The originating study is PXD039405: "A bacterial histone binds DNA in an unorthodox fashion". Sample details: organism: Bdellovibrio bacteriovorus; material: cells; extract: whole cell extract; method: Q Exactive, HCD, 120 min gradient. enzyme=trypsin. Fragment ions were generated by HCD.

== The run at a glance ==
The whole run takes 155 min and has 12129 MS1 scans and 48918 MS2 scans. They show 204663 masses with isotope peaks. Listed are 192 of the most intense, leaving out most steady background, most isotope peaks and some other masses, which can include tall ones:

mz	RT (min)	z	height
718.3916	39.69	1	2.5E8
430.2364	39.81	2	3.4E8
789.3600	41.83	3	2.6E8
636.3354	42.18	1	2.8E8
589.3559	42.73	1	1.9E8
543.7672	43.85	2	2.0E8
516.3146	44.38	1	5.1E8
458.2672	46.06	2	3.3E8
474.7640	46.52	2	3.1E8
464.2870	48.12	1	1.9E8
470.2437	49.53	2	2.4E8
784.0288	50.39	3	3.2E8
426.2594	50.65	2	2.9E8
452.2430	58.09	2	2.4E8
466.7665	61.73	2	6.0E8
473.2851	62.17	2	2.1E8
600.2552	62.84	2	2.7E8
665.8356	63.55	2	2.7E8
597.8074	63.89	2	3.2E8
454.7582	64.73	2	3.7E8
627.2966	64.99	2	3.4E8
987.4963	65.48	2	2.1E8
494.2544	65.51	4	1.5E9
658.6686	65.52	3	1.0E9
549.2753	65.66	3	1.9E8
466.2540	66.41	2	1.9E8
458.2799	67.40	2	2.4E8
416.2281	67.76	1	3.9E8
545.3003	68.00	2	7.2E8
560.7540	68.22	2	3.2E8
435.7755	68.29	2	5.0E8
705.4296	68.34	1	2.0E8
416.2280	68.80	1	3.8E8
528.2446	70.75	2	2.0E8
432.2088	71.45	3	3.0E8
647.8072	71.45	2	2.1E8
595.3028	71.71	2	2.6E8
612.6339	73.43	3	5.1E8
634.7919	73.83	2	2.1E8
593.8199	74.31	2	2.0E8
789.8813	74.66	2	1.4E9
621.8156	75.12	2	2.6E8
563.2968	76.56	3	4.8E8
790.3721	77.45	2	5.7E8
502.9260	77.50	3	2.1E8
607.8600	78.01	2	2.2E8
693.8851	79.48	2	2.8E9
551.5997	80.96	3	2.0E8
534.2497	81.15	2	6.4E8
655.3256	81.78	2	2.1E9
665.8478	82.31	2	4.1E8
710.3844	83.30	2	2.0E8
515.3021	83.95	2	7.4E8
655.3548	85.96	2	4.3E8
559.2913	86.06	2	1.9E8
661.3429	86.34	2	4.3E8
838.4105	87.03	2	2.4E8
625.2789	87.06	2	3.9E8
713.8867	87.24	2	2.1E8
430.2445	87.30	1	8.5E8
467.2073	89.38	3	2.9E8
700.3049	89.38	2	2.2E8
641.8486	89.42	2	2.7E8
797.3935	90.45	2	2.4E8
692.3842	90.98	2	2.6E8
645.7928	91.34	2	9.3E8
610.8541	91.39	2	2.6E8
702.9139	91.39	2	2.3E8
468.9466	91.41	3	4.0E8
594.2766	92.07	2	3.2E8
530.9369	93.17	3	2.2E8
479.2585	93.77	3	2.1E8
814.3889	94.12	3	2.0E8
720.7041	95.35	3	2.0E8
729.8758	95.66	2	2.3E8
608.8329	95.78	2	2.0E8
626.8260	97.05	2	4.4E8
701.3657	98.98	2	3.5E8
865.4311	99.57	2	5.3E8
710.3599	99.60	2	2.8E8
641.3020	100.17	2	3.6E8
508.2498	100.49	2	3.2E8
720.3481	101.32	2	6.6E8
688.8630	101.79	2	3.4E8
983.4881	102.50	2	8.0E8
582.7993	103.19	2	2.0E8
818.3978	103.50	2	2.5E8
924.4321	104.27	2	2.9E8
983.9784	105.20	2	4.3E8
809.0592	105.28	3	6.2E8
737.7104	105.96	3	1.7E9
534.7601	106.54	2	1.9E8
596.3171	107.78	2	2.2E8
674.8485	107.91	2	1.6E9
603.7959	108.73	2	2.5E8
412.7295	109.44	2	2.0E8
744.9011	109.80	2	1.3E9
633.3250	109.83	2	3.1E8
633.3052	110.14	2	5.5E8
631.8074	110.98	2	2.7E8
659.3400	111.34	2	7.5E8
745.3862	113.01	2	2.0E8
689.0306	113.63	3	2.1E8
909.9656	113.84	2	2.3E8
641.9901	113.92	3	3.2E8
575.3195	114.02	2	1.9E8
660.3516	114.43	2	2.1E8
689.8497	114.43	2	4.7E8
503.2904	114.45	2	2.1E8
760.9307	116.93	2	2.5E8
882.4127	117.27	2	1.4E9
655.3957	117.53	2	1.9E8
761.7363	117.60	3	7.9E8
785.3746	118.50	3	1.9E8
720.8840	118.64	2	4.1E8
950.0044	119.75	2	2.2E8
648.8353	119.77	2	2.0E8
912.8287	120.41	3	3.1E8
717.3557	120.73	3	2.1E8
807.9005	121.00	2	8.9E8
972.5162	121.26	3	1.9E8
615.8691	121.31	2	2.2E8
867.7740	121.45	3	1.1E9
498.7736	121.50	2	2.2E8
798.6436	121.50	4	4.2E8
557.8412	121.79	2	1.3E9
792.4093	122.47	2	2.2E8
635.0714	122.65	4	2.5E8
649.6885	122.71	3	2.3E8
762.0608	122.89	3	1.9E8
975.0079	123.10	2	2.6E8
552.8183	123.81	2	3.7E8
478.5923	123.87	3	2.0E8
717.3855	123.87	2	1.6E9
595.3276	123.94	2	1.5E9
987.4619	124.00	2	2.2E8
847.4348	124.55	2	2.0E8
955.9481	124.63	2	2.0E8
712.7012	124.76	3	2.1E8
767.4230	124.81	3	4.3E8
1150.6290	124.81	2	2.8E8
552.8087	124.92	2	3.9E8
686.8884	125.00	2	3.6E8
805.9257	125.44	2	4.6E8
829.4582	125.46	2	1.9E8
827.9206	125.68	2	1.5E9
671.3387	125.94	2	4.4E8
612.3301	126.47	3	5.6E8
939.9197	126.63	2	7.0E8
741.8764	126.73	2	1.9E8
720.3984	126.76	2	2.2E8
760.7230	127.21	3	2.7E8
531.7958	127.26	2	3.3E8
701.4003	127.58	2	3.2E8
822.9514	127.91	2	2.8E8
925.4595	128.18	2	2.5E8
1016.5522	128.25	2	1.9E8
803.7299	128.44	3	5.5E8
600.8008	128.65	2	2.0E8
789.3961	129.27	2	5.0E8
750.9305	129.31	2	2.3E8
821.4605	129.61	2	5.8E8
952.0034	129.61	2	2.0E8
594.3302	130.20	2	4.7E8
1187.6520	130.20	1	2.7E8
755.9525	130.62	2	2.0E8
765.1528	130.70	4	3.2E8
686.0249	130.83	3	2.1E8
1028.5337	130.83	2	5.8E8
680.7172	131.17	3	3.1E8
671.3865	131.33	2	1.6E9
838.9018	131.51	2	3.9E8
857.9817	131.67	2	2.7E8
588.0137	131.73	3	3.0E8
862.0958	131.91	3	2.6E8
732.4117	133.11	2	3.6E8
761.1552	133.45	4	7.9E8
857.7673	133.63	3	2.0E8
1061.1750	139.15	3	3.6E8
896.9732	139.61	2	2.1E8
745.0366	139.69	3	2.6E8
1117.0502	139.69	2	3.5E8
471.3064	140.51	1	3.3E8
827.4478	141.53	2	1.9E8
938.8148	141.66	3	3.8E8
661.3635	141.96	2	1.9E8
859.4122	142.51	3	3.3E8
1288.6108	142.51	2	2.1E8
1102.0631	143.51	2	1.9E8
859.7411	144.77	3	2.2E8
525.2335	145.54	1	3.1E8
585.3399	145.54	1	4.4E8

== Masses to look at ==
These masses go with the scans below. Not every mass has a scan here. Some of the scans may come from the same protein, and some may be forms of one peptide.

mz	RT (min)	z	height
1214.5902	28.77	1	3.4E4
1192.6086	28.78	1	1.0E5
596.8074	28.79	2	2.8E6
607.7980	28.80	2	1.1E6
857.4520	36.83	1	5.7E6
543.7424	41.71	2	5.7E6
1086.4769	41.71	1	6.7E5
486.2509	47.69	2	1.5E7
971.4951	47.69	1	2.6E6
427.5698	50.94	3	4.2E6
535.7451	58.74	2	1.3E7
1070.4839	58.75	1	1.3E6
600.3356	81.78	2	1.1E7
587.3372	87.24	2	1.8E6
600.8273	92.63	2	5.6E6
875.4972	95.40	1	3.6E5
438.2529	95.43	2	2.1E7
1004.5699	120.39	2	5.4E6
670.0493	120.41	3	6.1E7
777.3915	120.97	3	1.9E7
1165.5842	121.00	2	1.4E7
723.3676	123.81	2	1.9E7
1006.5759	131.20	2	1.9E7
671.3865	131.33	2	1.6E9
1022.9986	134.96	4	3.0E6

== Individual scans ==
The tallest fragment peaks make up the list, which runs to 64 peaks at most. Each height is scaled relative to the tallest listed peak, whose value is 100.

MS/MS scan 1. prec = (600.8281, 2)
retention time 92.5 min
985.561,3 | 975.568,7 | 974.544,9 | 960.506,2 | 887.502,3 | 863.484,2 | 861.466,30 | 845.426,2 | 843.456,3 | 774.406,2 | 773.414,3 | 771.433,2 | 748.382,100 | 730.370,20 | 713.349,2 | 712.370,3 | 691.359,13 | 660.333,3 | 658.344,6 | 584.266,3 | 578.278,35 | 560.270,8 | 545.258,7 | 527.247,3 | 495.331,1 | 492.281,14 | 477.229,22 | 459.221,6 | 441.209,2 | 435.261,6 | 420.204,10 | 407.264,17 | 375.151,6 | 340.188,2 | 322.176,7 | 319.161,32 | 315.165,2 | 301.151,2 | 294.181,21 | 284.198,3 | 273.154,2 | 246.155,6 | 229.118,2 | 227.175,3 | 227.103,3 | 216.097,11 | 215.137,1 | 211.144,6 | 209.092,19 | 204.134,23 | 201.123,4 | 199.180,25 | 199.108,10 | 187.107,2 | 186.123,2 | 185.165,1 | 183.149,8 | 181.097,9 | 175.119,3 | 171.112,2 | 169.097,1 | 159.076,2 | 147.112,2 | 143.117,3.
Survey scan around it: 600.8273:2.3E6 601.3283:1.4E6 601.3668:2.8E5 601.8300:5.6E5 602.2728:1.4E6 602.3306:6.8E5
Matched peaks: 143.117: IG-CO internal, 147.112: y1+, 159.076: TG internal, 171.112: IG internal, 183.149: PI-CO internal, 186.123: y2-H2O+, 187.107: y2-NH3+, 199.108: a2+, 199.180: II-CO internal, 204.134: y2+, 209.092: b2-H2O+, 211.144: PI internal, 215.137: LT internal, 227.103: b2+, 227.175: II internal, 284.198: IIG internal, 301.151: y3-H2O+, 319.161: y3+, 322.176: b3-H2O+, 340.188: b3+, 375.151: TGTN(deam) internal, 420.204: y4+, 435.261: b4-H2O+, 459.221: y5-H2O+, 477.229: y5+, 492.281: b5-H2O+, 560.270: y6-H2O+, 578.278: y6+, 691.359: y7+, 730.370: y8-H2O+, 748.382: y8+, 843.456: y9-H2O+, 861.466: y9+, 974.544: y10+
Candidate sequences:
#1 EPIIGLTGTN(deam)GK | 99%

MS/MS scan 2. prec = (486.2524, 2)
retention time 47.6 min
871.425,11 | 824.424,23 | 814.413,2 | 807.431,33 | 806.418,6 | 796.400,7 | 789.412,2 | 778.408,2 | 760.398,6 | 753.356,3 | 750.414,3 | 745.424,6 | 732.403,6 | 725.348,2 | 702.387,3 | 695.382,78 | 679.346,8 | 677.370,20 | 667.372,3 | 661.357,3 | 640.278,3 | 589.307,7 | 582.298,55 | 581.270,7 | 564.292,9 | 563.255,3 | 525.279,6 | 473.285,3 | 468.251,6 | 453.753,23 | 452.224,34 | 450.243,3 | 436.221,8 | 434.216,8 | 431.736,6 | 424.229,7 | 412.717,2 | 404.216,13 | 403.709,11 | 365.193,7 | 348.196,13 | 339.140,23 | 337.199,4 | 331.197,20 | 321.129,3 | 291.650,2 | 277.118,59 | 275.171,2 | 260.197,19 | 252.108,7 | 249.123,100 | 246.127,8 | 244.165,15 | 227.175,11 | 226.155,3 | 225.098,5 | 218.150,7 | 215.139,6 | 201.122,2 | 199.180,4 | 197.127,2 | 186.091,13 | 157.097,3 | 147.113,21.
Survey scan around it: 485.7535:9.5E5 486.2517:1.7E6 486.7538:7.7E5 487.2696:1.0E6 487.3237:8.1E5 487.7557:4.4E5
Matched peaks: 147.113: y1+, 225.098: HS internal, 226.155: y2-H2O+, 244.165: y2+, 249.123: a2+, 252.108: GGH internal, 277.118: b2+, 291.650: y6++, 331.197: y3+, 339.140: GGHS internal, 348.196: y7++, 365.193: LGGH internal, 403.709: y8-H2O++, 412.717: y8++, 450.243: y4-H2O+, 468.251: y4+, 525.279: y5+, 564.292: y6-H2O+, 582.298: y6+, 677.370: y7-H2O+, 695.382: y7+, 806.418: y8-H2O+, 824.424: y8+
Candidate sequences:
#1 FELGGHSPK | 99%

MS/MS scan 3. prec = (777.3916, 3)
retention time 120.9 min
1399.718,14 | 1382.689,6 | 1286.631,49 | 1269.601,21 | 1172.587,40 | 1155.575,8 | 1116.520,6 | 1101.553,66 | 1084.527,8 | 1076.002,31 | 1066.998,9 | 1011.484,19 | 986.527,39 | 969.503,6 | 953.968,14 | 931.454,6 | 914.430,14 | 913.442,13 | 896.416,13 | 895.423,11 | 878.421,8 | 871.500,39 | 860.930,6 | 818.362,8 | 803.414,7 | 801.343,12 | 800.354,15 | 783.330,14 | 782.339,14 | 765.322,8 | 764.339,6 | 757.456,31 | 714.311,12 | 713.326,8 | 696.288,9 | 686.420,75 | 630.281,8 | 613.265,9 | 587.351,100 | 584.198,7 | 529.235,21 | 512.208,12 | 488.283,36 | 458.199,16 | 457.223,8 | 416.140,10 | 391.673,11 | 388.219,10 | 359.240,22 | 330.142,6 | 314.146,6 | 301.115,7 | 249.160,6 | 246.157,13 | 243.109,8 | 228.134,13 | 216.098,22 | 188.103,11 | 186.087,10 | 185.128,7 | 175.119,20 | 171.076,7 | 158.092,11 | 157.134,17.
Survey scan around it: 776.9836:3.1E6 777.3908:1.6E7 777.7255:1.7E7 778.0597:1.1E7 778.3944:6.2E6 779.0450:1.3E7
Matched peaks: 157.134: LA-CO internal, 158.092: y1-NH3+, 175.119: y1+, 185.128: LA internal, 186.087: NA internal, 188.103: a2+, 216.098: b2+, 228.134: LN internal, 243.109: NQ internal, 246.157: y2+, 301.115: NAD internal, 314.146: NQA internal, 330.142: b3+, 359.240: y3+, 416.140: NADD internal, 458.199: b4+, 488.283: y4+, 512.208: b5-NH3+, 529.235: b5+, 587.351: y5+, 630.281: b6+, 686.420: y6+, 713.326: b7-H2O+, 714.311: b7-NH3+, 757.456: y7+, 800.354: b8-H2O+, 801.343: b8-NH3+, 818.362: b8+, 871.500: y8+, 913.442: b9-H2O+, 931.454: b9+, 969.503: y9-NH3+, 986.527: y9+, 1084.527: y10-NH3+, 1101.553: y10+, 1172.587: y11+, 1269.601: y12-NH3+, 1286.631: y12+, 1382.689: y13-NH3+, 1399.718: y13+
Candidate sequences:
#1 NTNQATTSILNADDNAVVELAR | 99%

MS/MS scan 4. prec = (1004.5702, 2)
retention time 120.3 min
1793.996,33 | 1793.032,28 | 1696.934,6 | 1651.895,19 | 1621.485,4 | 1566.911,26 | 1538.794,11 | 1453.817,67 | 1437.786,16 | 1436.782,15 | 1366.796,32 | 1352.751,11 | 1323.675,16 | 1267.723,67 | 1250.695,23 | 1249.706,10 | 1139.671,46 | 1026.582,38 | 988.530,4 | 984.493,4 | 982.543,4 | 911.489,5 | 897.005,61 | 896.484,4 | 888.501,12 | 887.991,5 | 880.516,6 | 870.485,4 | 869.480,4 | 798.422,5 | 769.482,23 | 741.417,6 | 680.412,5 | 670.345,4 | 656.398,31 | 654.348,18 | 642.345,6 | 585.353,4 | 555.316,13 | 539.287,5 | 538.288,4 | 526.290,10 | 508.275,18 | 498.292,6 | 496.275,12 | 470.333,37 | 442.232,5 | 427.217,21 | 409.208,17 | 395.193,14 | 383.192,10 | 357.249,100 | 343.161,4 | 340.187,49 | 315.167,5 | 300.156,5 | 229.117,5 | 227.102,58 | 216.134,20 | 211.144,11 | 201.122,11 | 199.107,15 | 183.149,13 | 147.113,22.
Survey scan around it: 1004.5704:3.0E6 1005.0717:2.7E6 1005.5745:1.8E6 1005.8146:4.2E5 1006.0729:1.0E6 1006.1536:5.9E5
Matched peaks: 147.113: y1+, 183.149: LP-CO internal, 199.107: b2-NH3+, 201.122: LS internal, 211.144: LP internal, 216.134: b2+, 227.102: PE internal, 300.156: LGE internal, 315.167: SVQ internal, 340.187: PEL internal, 357.249: y3+, 427.217: PELS internal, 442.232: b4+, 470.333: y4+, 526.290: PELSV internal, 538.288: b5-NH3+, 555.316: b5+, 642.345: b6+, 654.348: PELSVQ internal, 656.398: y6+, 741.417: b7+, 769.482: y7+, 869.480: b8+, 870.485: b8+ 13C, 880.516: y8-NH3+, 887.991: y16-H2O++, 888.501: y16-NH3++, 897.005: y16++, 982.543: b9+, 1026.582: y9+, 1139.671: y10+, 1249.706: y11-H2O+, 1250.695: y11-NH3+, 1267.723: y11+, 1352.751: b12+, 1366.796: y12+, 1436.782: y13-NH3+, 1437.786: y13-NH3+ 13C, 1453.817: y13+, 1538.794: b14+, 1566.911: y14+, 1651.895: b15+, 1793.032: y16+
Candidate sequences:
#1 SKPELSVQLEQLGELPIK | 99%

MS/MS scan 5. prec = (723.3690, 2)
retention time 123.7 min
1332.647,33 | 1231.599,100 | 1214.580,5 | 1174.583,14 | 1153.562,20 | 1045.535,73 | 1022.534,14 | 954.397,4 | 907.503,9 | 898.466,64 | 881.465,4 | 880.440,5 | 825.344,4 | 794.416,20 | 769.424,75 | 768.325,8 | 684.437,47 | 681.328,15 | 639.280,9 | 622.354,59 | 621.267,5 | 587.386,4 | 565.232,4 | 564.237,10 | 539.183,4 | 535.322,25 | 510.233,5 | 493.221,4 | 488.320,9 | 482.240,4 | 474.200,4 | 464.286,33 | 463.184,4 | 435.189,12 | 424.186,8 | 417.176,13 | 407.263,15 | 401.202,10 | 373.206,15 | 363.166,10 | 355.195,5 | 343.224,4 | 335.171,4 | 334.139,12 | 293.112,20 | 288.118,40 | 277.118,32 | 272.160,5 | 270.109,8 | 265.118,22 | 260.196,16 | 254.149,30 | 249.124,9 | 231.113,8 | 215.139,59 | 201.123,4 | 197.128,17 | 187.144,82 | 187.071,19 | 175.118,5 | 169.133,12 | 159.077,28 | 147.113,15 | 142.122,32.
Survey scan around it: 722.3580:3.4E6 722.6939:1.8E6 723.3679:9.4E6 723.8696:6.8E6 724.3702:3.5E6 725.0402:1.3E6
Matched peaks: 147.113: y1+, 159.077: TG internal, 187.071: GE internal, 187.144: a2+, 197.128: b2-H2O+, 215.139: b2+, 249.124: EF-CO internal, 254.149: b3-H2O+, 260.196: y2+, 270.109: TGE-H2O internal, 272.160: b3+, 277.118: EF internal, 288.118: TGE internal, 334.139: GEF internal, 363.166: FSAG internal, 373.206: a4+, 401.202: b4+, 407.263: y3+, 424.186: FEF internal, 435.189: TGEF internal, 463.184: GEFE internal, 464.286: y4+, 535.322: y5+, 622.354: y6+, 769.424: y7+, 898.466: y8+, 1045.535: y9+, 1174.583: y10+, 1214.580: y11-NH3+, 1231.599: y11+, 1332.647: y12+
Candidate sequences:
#1 ITGEFEFSAGFIK | 99%
Looks chimeric with: YEMDLLNYATGR (2+, m/z 723.34): 175.118: y1+, 293.112: b2+, 539.183: b4+, 681.328: y6+, 794.416: y7+, 907.503: y8+, 1153.562: y10+

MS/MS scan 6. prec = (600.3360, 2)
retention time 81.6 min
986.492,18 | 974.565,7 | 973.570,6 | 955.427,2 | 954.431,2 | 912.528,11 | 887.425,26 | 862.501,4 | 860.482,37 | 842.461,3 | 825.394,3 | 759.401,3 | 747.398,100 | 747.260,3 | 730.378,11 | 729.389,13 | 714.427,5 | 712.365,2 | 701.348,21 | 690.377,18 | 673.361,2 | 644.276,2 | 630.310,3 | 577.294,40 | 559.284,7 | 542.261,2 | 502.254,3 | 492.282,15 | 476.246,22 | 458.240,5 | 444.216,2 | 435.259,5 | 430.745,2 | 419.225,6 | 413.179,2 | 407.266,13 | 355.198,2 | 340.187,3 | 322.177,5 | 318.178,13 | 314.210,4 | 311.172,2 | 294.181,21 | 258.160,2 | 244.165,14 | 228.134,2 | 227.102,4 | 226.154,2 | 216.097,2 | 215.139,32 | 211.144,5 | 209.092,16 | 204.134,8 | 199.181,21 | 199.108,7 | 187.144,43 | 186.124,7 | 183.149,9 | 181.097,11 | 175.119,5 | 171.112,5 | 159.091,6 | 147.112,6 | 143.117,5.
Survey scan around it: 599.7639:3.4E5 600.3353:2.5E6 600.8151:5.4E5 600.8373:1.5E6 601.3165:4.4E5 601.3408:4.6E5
Compared with scan 1, this peptide measures about 0.98 Da lighter. Recurring here: that scan's b2+, b3+, y1+ and y2+. Shifted by that mass: that scan's y3+ to 318.178, y4+ to 419.225, y5+ to 476.246, y6+ to 577.294, y7+ to 690.377.
Matched peaks: 143.117: IG-CO internal, 147.112: y1+, 171.112: IG internal, 183.149: PI-CO internal, 186.124: y2-H2O+, 199.108: a2+, 204.134: y2+, 209.092: b2-H2O+, 211.144: PI internal, 216.097: TN internal, 227.102: b2+, 318.178: y3+, 322.177: b3-H2O+, 340.187: b3+, 419.225: y4+, 430.745: y9++, 435.259: b4-H2O+, 458.240: y5-H2O+, 476.246: y5+, 492.282: b5-H2O+, 559.284: y6-H2O+, 577.294: y6+, 690.377: y7+, 729.389: y8-H2O+, 730.378: y8-NH3+, 747.398: y8+, 860.482: y9+, 973.570: y10+, 974.565: y10+ 13C
Candidate sequences:
#1 EPIIGLTGTNGK | 99%
Looks chimeric with: TLVWAQEEPK (2+, m/z 600.82): 215.139: b2+, 244.165: y2+, 314.210: b3+, 630.310: y5+, 701.348: y6+, 887.425: y7+, 986.492: y8+

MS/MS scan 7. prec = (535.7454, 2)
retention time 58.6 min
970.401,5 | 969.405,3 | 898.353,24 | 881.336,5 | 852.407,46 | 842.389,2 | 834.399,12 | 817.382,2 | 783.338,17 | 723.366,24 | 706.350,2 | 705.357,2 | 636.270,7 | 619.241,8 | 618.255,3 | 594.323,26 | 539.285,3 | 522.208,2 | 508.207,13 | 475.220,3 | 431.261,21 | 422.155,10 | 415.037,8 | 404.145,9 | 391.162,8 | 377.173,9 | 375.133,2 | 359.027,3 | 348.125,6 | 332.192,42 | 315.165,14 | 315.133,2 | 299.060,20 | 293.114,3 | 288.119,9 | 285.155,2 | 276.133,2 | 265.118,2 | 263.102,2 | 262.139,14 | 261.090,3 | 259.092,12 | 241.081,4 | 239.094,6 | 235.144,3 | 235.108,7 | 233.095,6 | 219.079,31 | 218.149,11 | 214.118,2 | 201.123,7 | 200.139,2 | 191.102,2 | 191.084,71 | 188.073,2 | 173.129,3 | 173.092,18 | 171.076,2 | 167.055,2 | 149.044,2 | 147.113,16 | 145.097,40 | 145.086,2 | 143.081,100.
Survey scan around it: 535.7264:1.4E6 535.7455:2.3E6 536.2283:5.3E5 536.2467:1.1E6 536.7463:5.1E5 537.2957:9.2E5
Matched peaks: 147.113: y1+, 191.084: a2+, 200.139: y2-H2O+, 201.123: y2-NH3+, 214.118: VN internal, 218.149: y2+, 219.079: b2+, 233.095: ME-CO internal, 241.081: EE-H2O internal, 259.092: EE internal, 261.090: ME internal, 265.118: EY-CO internal, 285.155: VNA internal, 293.114: EY internal, 315.165: y3-NH3+, 332.192: y3+, 348.125: b3+, 404.145: EEY-H2O internal, 422.155: EEY internal, 431.261: y4+, 594.323: y5+, 705.357: y6-H2O+, 723.366: y6+, 834.399: y7-H2O+, 852.407: y7+
Candidate sequences:
#1 SMEEYVNAK | 99%

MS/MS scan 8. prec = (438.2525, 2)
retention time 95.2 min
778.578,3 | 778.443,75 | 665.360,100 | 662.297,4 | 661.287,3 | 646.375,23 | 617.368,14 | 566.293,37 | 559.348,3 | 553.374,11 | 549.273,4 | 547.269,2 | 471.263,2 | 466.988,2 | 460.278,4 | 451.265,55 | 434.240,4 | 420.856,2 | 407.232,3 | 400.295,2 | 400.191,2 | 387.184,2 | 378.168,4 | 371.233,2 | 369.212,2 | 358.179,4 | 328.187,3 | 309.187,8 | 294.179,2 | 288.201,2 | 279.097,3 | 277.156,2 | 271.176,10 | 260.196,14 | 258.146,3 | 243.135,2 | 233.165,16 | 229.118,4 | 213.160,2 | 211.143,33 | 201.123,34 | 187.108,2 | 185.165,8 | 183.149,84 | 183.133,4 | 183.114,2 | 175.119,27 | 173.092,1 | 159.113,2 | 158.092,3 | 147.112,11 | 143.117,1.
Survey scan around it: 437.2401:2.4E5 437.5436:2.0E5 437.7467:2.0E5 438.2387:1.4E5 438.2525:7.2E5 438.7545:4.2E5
Matched peaks: 158.092: y1-NH3+, 175.119: y1+, 183.149: a2+, 185.165: LV-CO internal, 211.143: b2+, 213.160: LV internal, 271.176: y2-NH3+, 277.156: YL internal, 279.097: DY internal, 288.201: y2+, 328.187: LVD internal, 378.168: VDY internal, 407.232: b4-H2O+, 434.240: y3-NH3+, 451.265: y3+, 566.293: y4+, 665.360: y5+, 778.443: y6+
Candidate sequences:
#1 PLVDYLR | 99%

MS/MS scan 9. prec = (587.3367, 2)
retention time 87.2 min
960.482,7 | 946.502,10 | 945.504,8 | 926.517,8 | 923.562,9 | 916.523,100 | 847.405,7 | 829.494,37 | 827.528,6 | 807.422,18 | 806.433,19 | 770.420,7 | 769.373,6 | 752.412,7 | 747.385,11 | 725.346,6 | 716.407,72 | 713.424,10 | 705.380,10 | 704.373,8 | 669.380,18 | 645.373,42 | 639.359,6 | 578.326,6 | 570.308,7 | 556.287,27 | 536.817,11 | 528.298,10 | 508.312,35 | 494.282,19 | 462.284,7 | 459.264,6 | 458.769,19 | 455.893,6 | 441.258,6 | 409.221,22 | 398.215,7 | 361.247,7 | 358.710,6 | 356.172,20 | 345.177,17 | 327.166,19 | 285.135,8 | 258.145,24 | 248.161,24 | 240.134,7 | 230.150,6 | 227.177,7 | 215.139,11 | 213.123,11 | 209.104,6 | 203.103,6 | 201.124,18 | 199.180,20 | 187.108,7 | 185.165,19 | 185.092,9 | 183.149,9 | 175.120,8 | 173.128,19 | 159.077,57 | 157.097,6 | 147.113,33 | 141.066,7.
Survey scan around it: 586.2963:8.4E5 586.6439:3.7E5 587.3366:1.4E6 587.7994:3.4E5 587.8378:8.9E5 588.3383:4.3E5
Matched peaks: 141.066: b2-H2O+, 147.113: y1+, 157.097: GV internal, 159.077: b2+, 173.128: SL-CO internal, 187.108: VS internal, 201.124: SL internal, 209.104: AH internal, 215.139: LT internal, 230.150: a3+, 240.134: b3-H2O+, 248.161: y2+, 258.145: b3+, 285.135: HF internal, 327.166: b4-H2O+, 345.177: b4+, 356.172: AHF internal, 358.710: y6++, 361.247: y3+, 398.215: b8-H2O++, 409.221: SLAH internal, 458.769: y8++, 508.312: y4+, 528.298: y10-NH3++, 536.817: y10++, 578.326: p-H2O++, 645.373: y5+, 716.407: y6+, 829.494: y7+, 916.523: y8+, 926.517: b9+
Candidate sequences:
#1 TGVSLAHFLTK | 99%

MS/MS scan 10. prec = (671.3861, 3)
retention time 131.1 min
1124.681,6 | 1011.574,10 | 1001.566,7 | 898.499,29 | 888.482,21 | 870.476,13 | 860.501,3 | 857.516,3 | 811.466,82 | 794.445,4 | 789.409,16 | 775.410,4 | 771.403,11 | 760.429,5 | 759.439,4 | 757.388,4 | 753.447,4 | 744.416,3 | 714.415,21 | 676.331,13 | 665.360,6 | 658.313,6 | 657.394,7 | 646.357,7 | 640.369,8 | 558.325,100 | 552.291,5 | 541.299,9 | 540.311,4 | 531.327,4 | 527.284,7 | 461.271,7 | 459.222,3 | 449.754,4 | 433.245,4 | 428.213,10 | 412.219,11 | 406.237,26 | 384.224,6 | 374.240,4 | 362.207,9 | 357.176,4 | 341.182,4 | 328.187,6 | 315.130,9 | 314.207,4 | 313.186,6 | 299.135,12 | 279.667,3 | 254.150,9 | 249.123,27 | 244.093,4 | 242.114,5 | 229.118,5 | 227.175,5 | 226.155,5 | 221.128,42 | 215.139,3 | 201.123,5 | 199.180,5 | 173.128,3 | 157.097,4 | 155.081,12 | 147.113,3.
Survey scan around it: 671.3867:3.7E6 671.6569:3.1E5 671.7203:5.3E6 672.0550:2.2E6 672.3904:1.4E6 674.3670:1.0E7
Matched peaks: 147.113: y1+, 155.081: PG internal, 157.097: GV internal, 173.128: LS-CO internal, 199.180: IL-CO internal, 201.123: LS internal, 221.128: a2+, 227.175: IL internal, 229.118: DL internal, 242.114: SPG internal, 244.093: QD internal, 249.123: b2+, 254.150: PGV internal, 279.667: y5++, 299.135: PSN internal, 313.186: IAQ internal, 314.207: ILS internal, 315.130: AQD internal, 328.187: DLV internal, 341.182: SPGV internal, 357.176: QDL internal, 362.207: b3+, 374.240: y3+, 406.237: y8++, 412.219: PSNL internal, 428.213: IAQD internal, 433.245: b4+, 449.754: y9++, 461.271: y4+, 540.311: y5-H2O+, 541.299: y5-NH3+, 558.325: y5+, 640.369: y6-NH3+, 657.394: y6+, 658.313: b6-H2O+, 676.331: b6+, 714.415: y7+, 771.403: b7-H2O+, 789.409: b7+, 794.445: y8-NH3+, 811.466: y8+, 870.476: b8-H2O+, 888.482: b8+, 898.499: y9+, 1001.566: b9+, 1011.574: y10+
Candidate sequences:
#1 TFIAQDLVILSPGVPSNLK | 99%

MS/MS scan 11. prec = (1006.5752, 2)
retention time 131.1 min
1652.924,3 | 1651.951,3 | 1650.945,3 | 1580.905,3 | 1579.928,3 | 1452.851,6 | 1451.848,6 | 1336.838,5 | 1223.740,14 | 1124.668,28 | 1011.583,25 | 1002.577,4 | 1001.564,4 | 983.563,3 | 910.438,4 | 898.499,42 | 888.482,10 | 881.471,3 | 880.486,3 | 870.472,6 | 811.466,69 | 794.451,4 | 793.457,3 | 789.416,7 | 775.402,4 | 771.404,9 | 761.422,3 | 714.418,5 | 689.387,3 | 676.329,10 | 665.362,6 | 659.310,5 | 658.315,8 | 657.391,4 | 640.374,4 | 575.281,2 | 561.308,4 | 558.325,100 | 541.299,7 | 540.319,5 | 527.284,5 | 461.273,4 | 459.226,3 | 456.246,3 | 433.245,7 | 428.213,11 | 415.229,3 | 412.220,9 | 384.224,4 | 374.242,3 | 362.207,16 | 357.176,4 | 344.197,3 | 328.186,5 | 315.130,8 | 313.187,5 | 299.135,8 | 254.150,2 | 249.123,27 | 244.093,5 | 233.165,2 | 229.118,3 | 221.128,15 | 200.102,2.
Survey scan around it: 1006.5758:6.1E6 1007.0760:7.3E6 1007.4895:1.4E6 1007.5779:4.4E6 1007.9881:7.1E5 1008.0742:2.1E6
Same neutral mass as scan 10, in a different charge state and at about the same time. The peaks in common include scan 10's y3+, y4+, y5+, y6+, y7+, y8+, y9+ and y10+.
Matched peaks: 200.102: AQ internal, 221.128: a2+, 229.118: DL internal, 244.093: QD internal, 249.123: b2+, 254.150: PGV internal, 299.135: PSN internal, 313.187: IAQ internal, 315.130: AQD internal, 328.186: DLV internal, 344.197: b3-H2O+, 357.176: QDL internal, 362.207: b3+, 374.242: y3+, 412.220: PSNL internal, 415.229: b4-H2O+, 428.213: IAQD internal, 433.245: b4+, 456.246: QDLV internal, 461.273: y4+, 540.319: y5-H2O+, 541.299: y5-NH3+, 558.325: y5+, 561.308: b5+, 640.374: y6-NH3+, 657.391: y6+, 658.315: b6-H2O+, 659.310: b6-NH3+, 676.329: b6+, 714.418: y7+, 761.422: a7+, 771.404: b7-H2O+, 789.416: b7+, 793.457: y8-H2O+, 811.466: y8+, 870.472: b8-H2O+, 880.486: y9-H2O+, 881.471: y9-NH3+, 888.482: b8+, 898.499: y9+, 983.563: b9-H2O+, 1001.564: b9+, 1011.583: y10+, 1124.668: y11+, 1223.740: y12+, 1451.848: y14+, 1452.851: y14+ 13C, 1650.945: y16+, 1651.951: y16+ 13C
Candidate sequences:
#1 TFIAQDLVILSPGVPSNLK | 99%

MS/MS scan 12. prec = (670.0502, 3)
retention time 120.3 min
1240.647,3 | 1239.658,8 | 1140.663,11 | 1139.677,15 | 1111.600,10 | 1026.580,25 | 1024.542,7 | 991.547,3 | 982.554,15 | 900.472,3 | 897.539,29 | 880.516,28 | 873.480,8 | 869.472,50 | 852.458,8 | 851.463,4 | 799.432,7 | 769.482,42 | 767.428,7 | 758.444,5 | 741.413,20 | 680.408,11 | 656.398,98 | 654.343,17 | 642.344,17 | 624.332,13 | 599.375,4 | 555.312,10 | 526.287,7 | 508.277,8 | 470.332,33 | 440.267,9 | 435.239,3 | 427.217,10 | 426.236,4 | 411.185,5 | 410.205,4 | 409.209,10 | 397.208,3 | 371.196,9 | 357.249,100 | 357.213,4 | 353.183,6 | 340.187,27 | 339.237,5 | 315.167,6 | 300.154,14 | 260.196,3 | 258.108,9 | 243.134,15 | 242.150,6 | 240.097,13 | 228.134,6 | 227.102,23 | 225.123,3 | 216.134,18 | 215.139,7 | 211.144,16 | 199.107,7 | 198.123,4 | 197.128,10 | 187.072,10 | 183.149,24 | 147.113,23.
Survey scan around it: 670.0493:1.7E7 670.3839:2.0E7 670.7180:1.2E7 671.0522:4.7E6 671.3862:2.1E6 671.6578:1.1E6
The same neutral mass as scan 4, in a different charge state and at about the same time. Recurring here: that scan's b8+, b9+, y1+, y3+, y4+, y6+, y7+ and y9+.
Matched peaks: 147.113: y1+, 183.149: LP-CO internal, 187.072: GE internal, 198.123: b2-H2O+, 199.107: b2-NH3+, 211.144: LP internal, 215.139: EL-CO internal, 216.134: b2+, 225.123: EL-H2O internal, 227.102: PE internal, 228.134: VQ internal, 240.097: EQ-H2O internal, 242.150: QL internal, 243.134: EL internal, 258.108: EQ internal, 260.196: y2+, 300.154: LGE internal, 315.167: SVQ internal, 339.237: y3-H2O+, 340.187: PEL internal, 357.249: y3+, 397.208: GELP internal, 426.236: b8-H2O++, 427.217: PELS internal, 435.239: b8++, 440.267: y8-H2O++, 470.332: y4+, 526.287: PELSV internal, 555.312: b5+, 599.375: y5+, 624.332: b6-H2O+, 642.344: b6+, 654.343: PELSVQ internal, 656.398: y6+, 741.413: b7+, 769.482: y7+, 851.463: b8-H2O+, 869.472: b8+, 880.516: y8-NH3+, 897.539: y8+, 982.554: b9+, 1026.580: y9+, 1111.600: b10+, 1239.658: b11+
Candidate sequences:
#1 SKPELSVQLEQLGELPIK | 99%

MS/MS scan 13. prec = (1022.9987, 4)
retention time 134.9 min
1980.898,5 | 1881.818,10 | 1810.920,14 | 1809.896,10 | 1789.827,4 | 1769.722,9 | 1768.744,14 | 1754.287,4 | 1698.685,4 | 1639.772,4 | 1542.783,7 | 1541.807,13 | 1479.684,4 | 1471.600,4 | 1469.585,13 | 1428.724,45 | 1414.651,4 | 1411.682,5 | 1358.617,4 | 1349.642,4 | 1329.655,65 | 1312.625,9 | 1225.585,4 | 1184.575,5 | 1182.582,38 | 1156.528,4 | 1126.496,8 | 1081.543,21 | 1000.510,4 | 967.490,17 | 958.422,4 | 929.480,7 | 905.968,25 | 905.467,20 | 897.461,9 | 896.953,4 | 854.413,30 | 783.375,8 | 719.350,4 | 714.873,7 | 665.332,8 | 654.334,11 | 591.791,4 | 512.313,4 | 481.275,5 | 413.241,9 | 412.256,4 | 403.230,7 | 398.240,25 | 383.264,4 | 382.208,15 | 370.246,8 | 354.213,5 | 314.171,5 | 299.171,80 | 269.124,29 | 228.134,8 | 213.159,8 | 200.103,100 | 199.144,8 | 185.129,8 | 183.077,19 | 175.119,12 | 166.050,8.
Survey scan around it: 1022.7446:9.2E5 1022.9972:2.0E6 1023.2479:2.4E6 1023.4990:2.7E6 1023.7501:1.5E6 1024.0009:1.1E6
Matched peaks: 175.119: y1+, 183.077: b2-NH3+, 185.129: IA internal, 199.144: VV internal, 200.103: b2+, 213.159: VI internal, 228.134: QV internal, 269.124: NPG internal, 299.171: b3+, 314.171: IAE internal, 370.246: a4+, 382.208: PGNI internal, 383.264: VVIA internal, 398.240: b4+, 403.230: y3+, 413.241: VIAE internal, 481.275: PGNIV internal, 591.791: y10++, 654.334: y5+, 665.332: y11++, 714.873: y12++, 783.375: y6+, 854.413: y7+, 896.953: y16-NH3++, 897.461: y16-NH3++ 13C, 905.467: y16++, 905.968: y16++ 13C, 967.490: y8+, 1081.543: y9+, 1182.582: y10+, 1312.625: y11-NH3+, 1329.655: y11+, 1411.682: y12-NH3+, 1428.724: y12+, 1541.807: y13+
Candidate sequences:
#1 AQVVIAEVSSFMLEHC(cam)DTFNPGNIVFTNLAENHLDR selected as M+1 | 65%
#2 AQVVIAEVSSFMLEHC(cam)DTFN(deam)PGNIVFTNLAENHLDR | 15%
#3 AQVVIAEVSSFMLEHC(cam)DTFNPGN(deam)IVFTNLAENHLDR | 10%
The extra dalton could be deamidation or an isotope peak.

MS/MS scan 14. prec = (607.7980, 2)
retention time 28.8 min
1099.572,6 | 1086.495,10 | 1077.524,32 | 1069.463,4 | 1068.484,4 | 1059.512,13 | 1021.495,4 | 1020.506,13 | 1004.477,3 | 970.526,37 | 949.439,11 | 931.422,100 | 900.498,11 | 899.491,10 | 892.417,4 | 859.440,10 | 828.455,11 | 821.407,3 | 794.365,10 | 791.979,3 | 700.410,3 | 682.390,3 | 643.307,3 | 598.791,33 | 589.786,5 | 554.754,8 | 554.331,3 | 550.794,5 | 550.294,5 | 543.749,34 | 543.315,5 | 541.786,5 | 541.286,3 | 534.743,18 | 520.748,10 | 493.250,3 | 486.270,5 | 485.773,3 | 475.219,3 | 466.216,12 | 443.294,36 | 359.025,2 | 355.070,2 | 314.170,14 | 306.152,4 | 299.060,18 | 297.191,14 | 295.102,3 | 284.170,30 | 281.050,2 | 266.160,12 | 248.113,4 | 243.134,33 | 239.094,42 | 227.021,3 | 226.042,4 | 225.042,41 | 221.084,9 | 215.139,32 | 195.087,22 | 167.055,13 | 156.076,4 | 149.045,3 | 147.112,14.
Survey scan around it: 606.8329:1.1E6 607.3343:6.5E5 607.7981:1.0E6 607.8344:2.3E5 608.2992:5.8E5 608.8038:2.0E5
Matched peaks: 147.112: y1+, 195.087: b2+, 248.113: b3-H2O+, 266.160: y2-H2O+, 284.170: y2+, 466.216: b9++, 493.250: b5+, 534.743: b10++, 598.791: p-H2O++, 821.407: y7+, 931.422: b9+, 1020.506: y9+, 1059.512: y10-H2O+, 1068.484: b10+, 1077.524: y10+
Candidate sequences:
#1 HGAQVTVTDHK with a sodium ion in place of a proton (+21.982 Da); the site is not settled | 90%

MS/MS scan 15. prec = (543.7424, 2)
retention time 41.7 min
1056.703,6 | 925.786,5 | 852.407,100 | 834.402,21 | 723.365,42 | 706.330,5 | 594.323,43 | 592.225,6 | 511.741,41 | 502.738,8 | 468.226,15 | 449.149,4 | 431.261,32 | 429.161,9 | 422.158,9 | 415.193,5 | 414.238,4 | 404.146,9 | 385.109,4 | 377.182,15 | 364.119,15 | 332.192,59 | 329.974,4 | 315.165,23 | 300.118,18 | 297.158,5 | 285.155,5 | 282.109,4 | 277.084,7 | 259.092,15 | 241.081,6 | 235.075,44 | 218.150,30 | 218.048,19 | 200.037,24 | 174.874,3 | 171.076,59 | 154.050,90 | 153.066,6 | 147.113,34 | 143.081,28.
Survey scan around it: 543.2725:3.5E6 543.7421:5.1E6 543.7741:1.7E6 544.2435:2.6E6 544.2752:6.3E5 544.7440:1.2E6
Relative to scan 7, this peptide measures about 15.99 Da heavier. Shared peaks include that scan's y1+, y2+, y3+, y4+, y5+, y6+ and y7+. Shifted by that mass: that scan's b2+ to 235.075, b3+ to 364.119.
Matched peaks: 147.113: y1+, 171.076: b2-CH4SO+, 218.150: y2+, 235.075: b2+, 241.081: EE-H2O internal, 259.092: EE internal, 277.084: M(ox)E internal, 285.155: VNA internal, 300.118: b3-CH4SO+, 315.165: y3-NH3+, 332.192: y3+, 364.119: b3+, 377.182: YVN internal, 404.146: EEY-H2O internal, 414.238: y4-NH3+, 422.158: EEY internal, 429.161: b4-CH4SO+, 431.261: y4+, 511.741: p-CH4SO++, 592.225: b5-CH4SO+, 594.323: y5+, 723.365: y6+, 834.402: y7-H2O+, 852.407: y7+
Candidate sequences:
#1 SM(ox)EEYVNAK | 99%

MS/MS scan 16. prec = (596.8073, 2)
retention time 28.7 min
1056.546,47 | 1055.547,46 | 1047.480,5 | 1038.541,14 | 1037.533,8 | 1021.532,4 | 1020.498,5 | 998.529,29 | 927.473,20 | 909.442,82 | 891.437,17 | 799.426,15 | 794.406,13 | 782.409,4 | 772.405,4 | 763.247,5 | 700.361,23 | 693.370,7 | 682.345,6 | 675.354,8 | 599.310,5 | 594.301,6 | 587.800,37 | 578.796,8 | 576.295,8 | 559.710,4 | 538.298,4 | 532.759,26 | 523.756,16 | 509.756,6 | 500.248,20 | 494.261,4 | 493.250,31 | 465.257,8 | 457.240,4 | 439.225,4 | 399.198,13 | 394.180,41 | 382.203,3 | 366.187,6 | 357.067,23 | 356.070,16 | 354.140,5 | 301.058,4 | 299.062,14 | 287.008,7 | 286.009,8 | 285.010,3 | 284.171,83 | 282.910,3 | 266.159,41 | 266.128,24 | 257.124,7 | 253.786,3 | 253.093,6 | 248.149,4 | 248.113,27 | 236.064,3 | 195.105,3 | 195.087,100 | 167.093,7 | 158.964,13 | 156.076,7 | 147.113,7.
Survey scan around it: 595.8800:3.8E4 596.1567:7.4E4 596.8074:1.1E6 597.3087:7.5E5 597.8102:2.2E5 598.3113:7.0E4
Relative to scan 14, the neutral mass is about 21.98 Da lighter. The peaks in common include that scan's b2+, b5+, y1+ and y2+. Moved by the same mass, divided by the ion's charge: scan 14's b9+ to 909.442, b10++ to 523.756, y7+ to 799.426, y9+ to 998.529, y10+ to 1055.547.
Matched peaks: 147.113: y1+, 167.093: a2+, 195.087: b2+, 248.113: b3-H2O+, 253.093: DH internal, 257.124: GAQ internal, 266.128: b3+, 266.159: y2-H2O+, 284.171: y2+, 354.140: TDH internal, 366.187: a4+, 394.180: b4+, 399.198: y3+, 465.257: a5+, 493.250: b5+, 500.248: y4+, 523.756: b10++, 576.295: b6-H2O+, 587.800: p-H2O++, 594.301: b6+, 599.310: y5+, 675.354: b7-H2O+, 682.345: y6-H2O+, 693.370: b7+, 700.361: y6+, 782.409: y7-NH3+, 794.406: b8+, 799.426: y7+, 891.437: b9-H2O+, 909.442: b9+, 927.473: y8+, 998.529: y9+, 1037.533: y10-H2O+, 1038.541: y10-NH3+, 1055.547: y10+, 1056.546: y10+ 13C
Candidate sequences:
#1 HGAQVTVTDHK | 99%

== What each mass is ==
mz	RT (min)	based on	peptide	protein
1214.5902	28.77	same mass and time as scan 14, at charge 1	HGAQVTVTDHK and a sodium ion in place of a proton (+21.982 Da), position not fixed by the fragments	murD
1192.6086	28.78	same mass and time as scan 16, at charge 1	HGAQVTVTDHK	murD
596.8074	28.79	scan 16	HGAQVTVTDHK	murD
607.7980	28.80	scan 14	HGAQVTVTDHK and a sodium ion in place of a proton (+21.982 Da), position not fixed by the fragments	murD
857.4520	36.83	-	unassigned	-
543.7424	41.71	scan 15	SM(ox)EEYVNAK	murD
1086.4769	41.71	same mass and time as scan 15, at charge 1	SM(ox)EEYVNAK	murD
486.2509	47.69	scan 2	FELGGHSPK	murD
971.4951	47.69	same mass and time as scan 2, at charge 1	FELGGHSPK	murD
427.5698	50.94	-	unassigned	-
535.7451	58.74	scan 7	SMEEYVNAK	murD
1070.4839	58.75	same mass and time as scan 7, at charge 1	SMEEYVNAK	murD
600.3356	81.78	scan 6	EPIIGLTGTNGK	murD
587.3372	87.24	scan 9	TGVSLAHFLTK	murD
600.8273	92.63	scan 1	EPIIGLTGTN(deam)GK	murD
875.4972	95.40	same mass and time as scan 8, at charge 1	PLVDYLR	murD
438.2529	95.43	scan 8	PLVDYLR	murD
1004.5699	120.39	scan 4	SKPELSVQLEQLGELPIK	murD
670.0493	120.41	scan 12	SKPELSVQLEQLGELPIK	murD
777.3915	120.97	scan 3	NTNQATTSILNADDNAVVELAR	murD
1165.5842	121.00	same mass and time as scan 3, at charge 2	NTNQATTSILNADDNAVVELAR	murD
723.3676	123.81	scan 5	ITGEFEFSAGFIK	murD
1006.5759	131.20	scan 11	TFIAQDLVILSPGVPSNLK	murD
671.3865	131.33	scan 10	TFIAQDLVILSPGVPSNLK	murD
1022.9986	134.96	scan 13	AQVVIAEVSSFMLEHC(cam)DTFNPGNIVFTNLAENHLDR selected as M+1 (uncertain)	murD

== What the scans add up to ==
- Scans 1, 2, 3, 4, 5, 6, 7, 8, 9, 10, 11, 12, 13, 14, 15 and 16: 11 peptides of UDP-N-acetylmuramoylalanine--D-glutamate ligase (murD, Q6MIF8). These scans cover residues 21-88, 100-124, 151-157, 162-197, 200-208 and 214-235 of its 462 residues.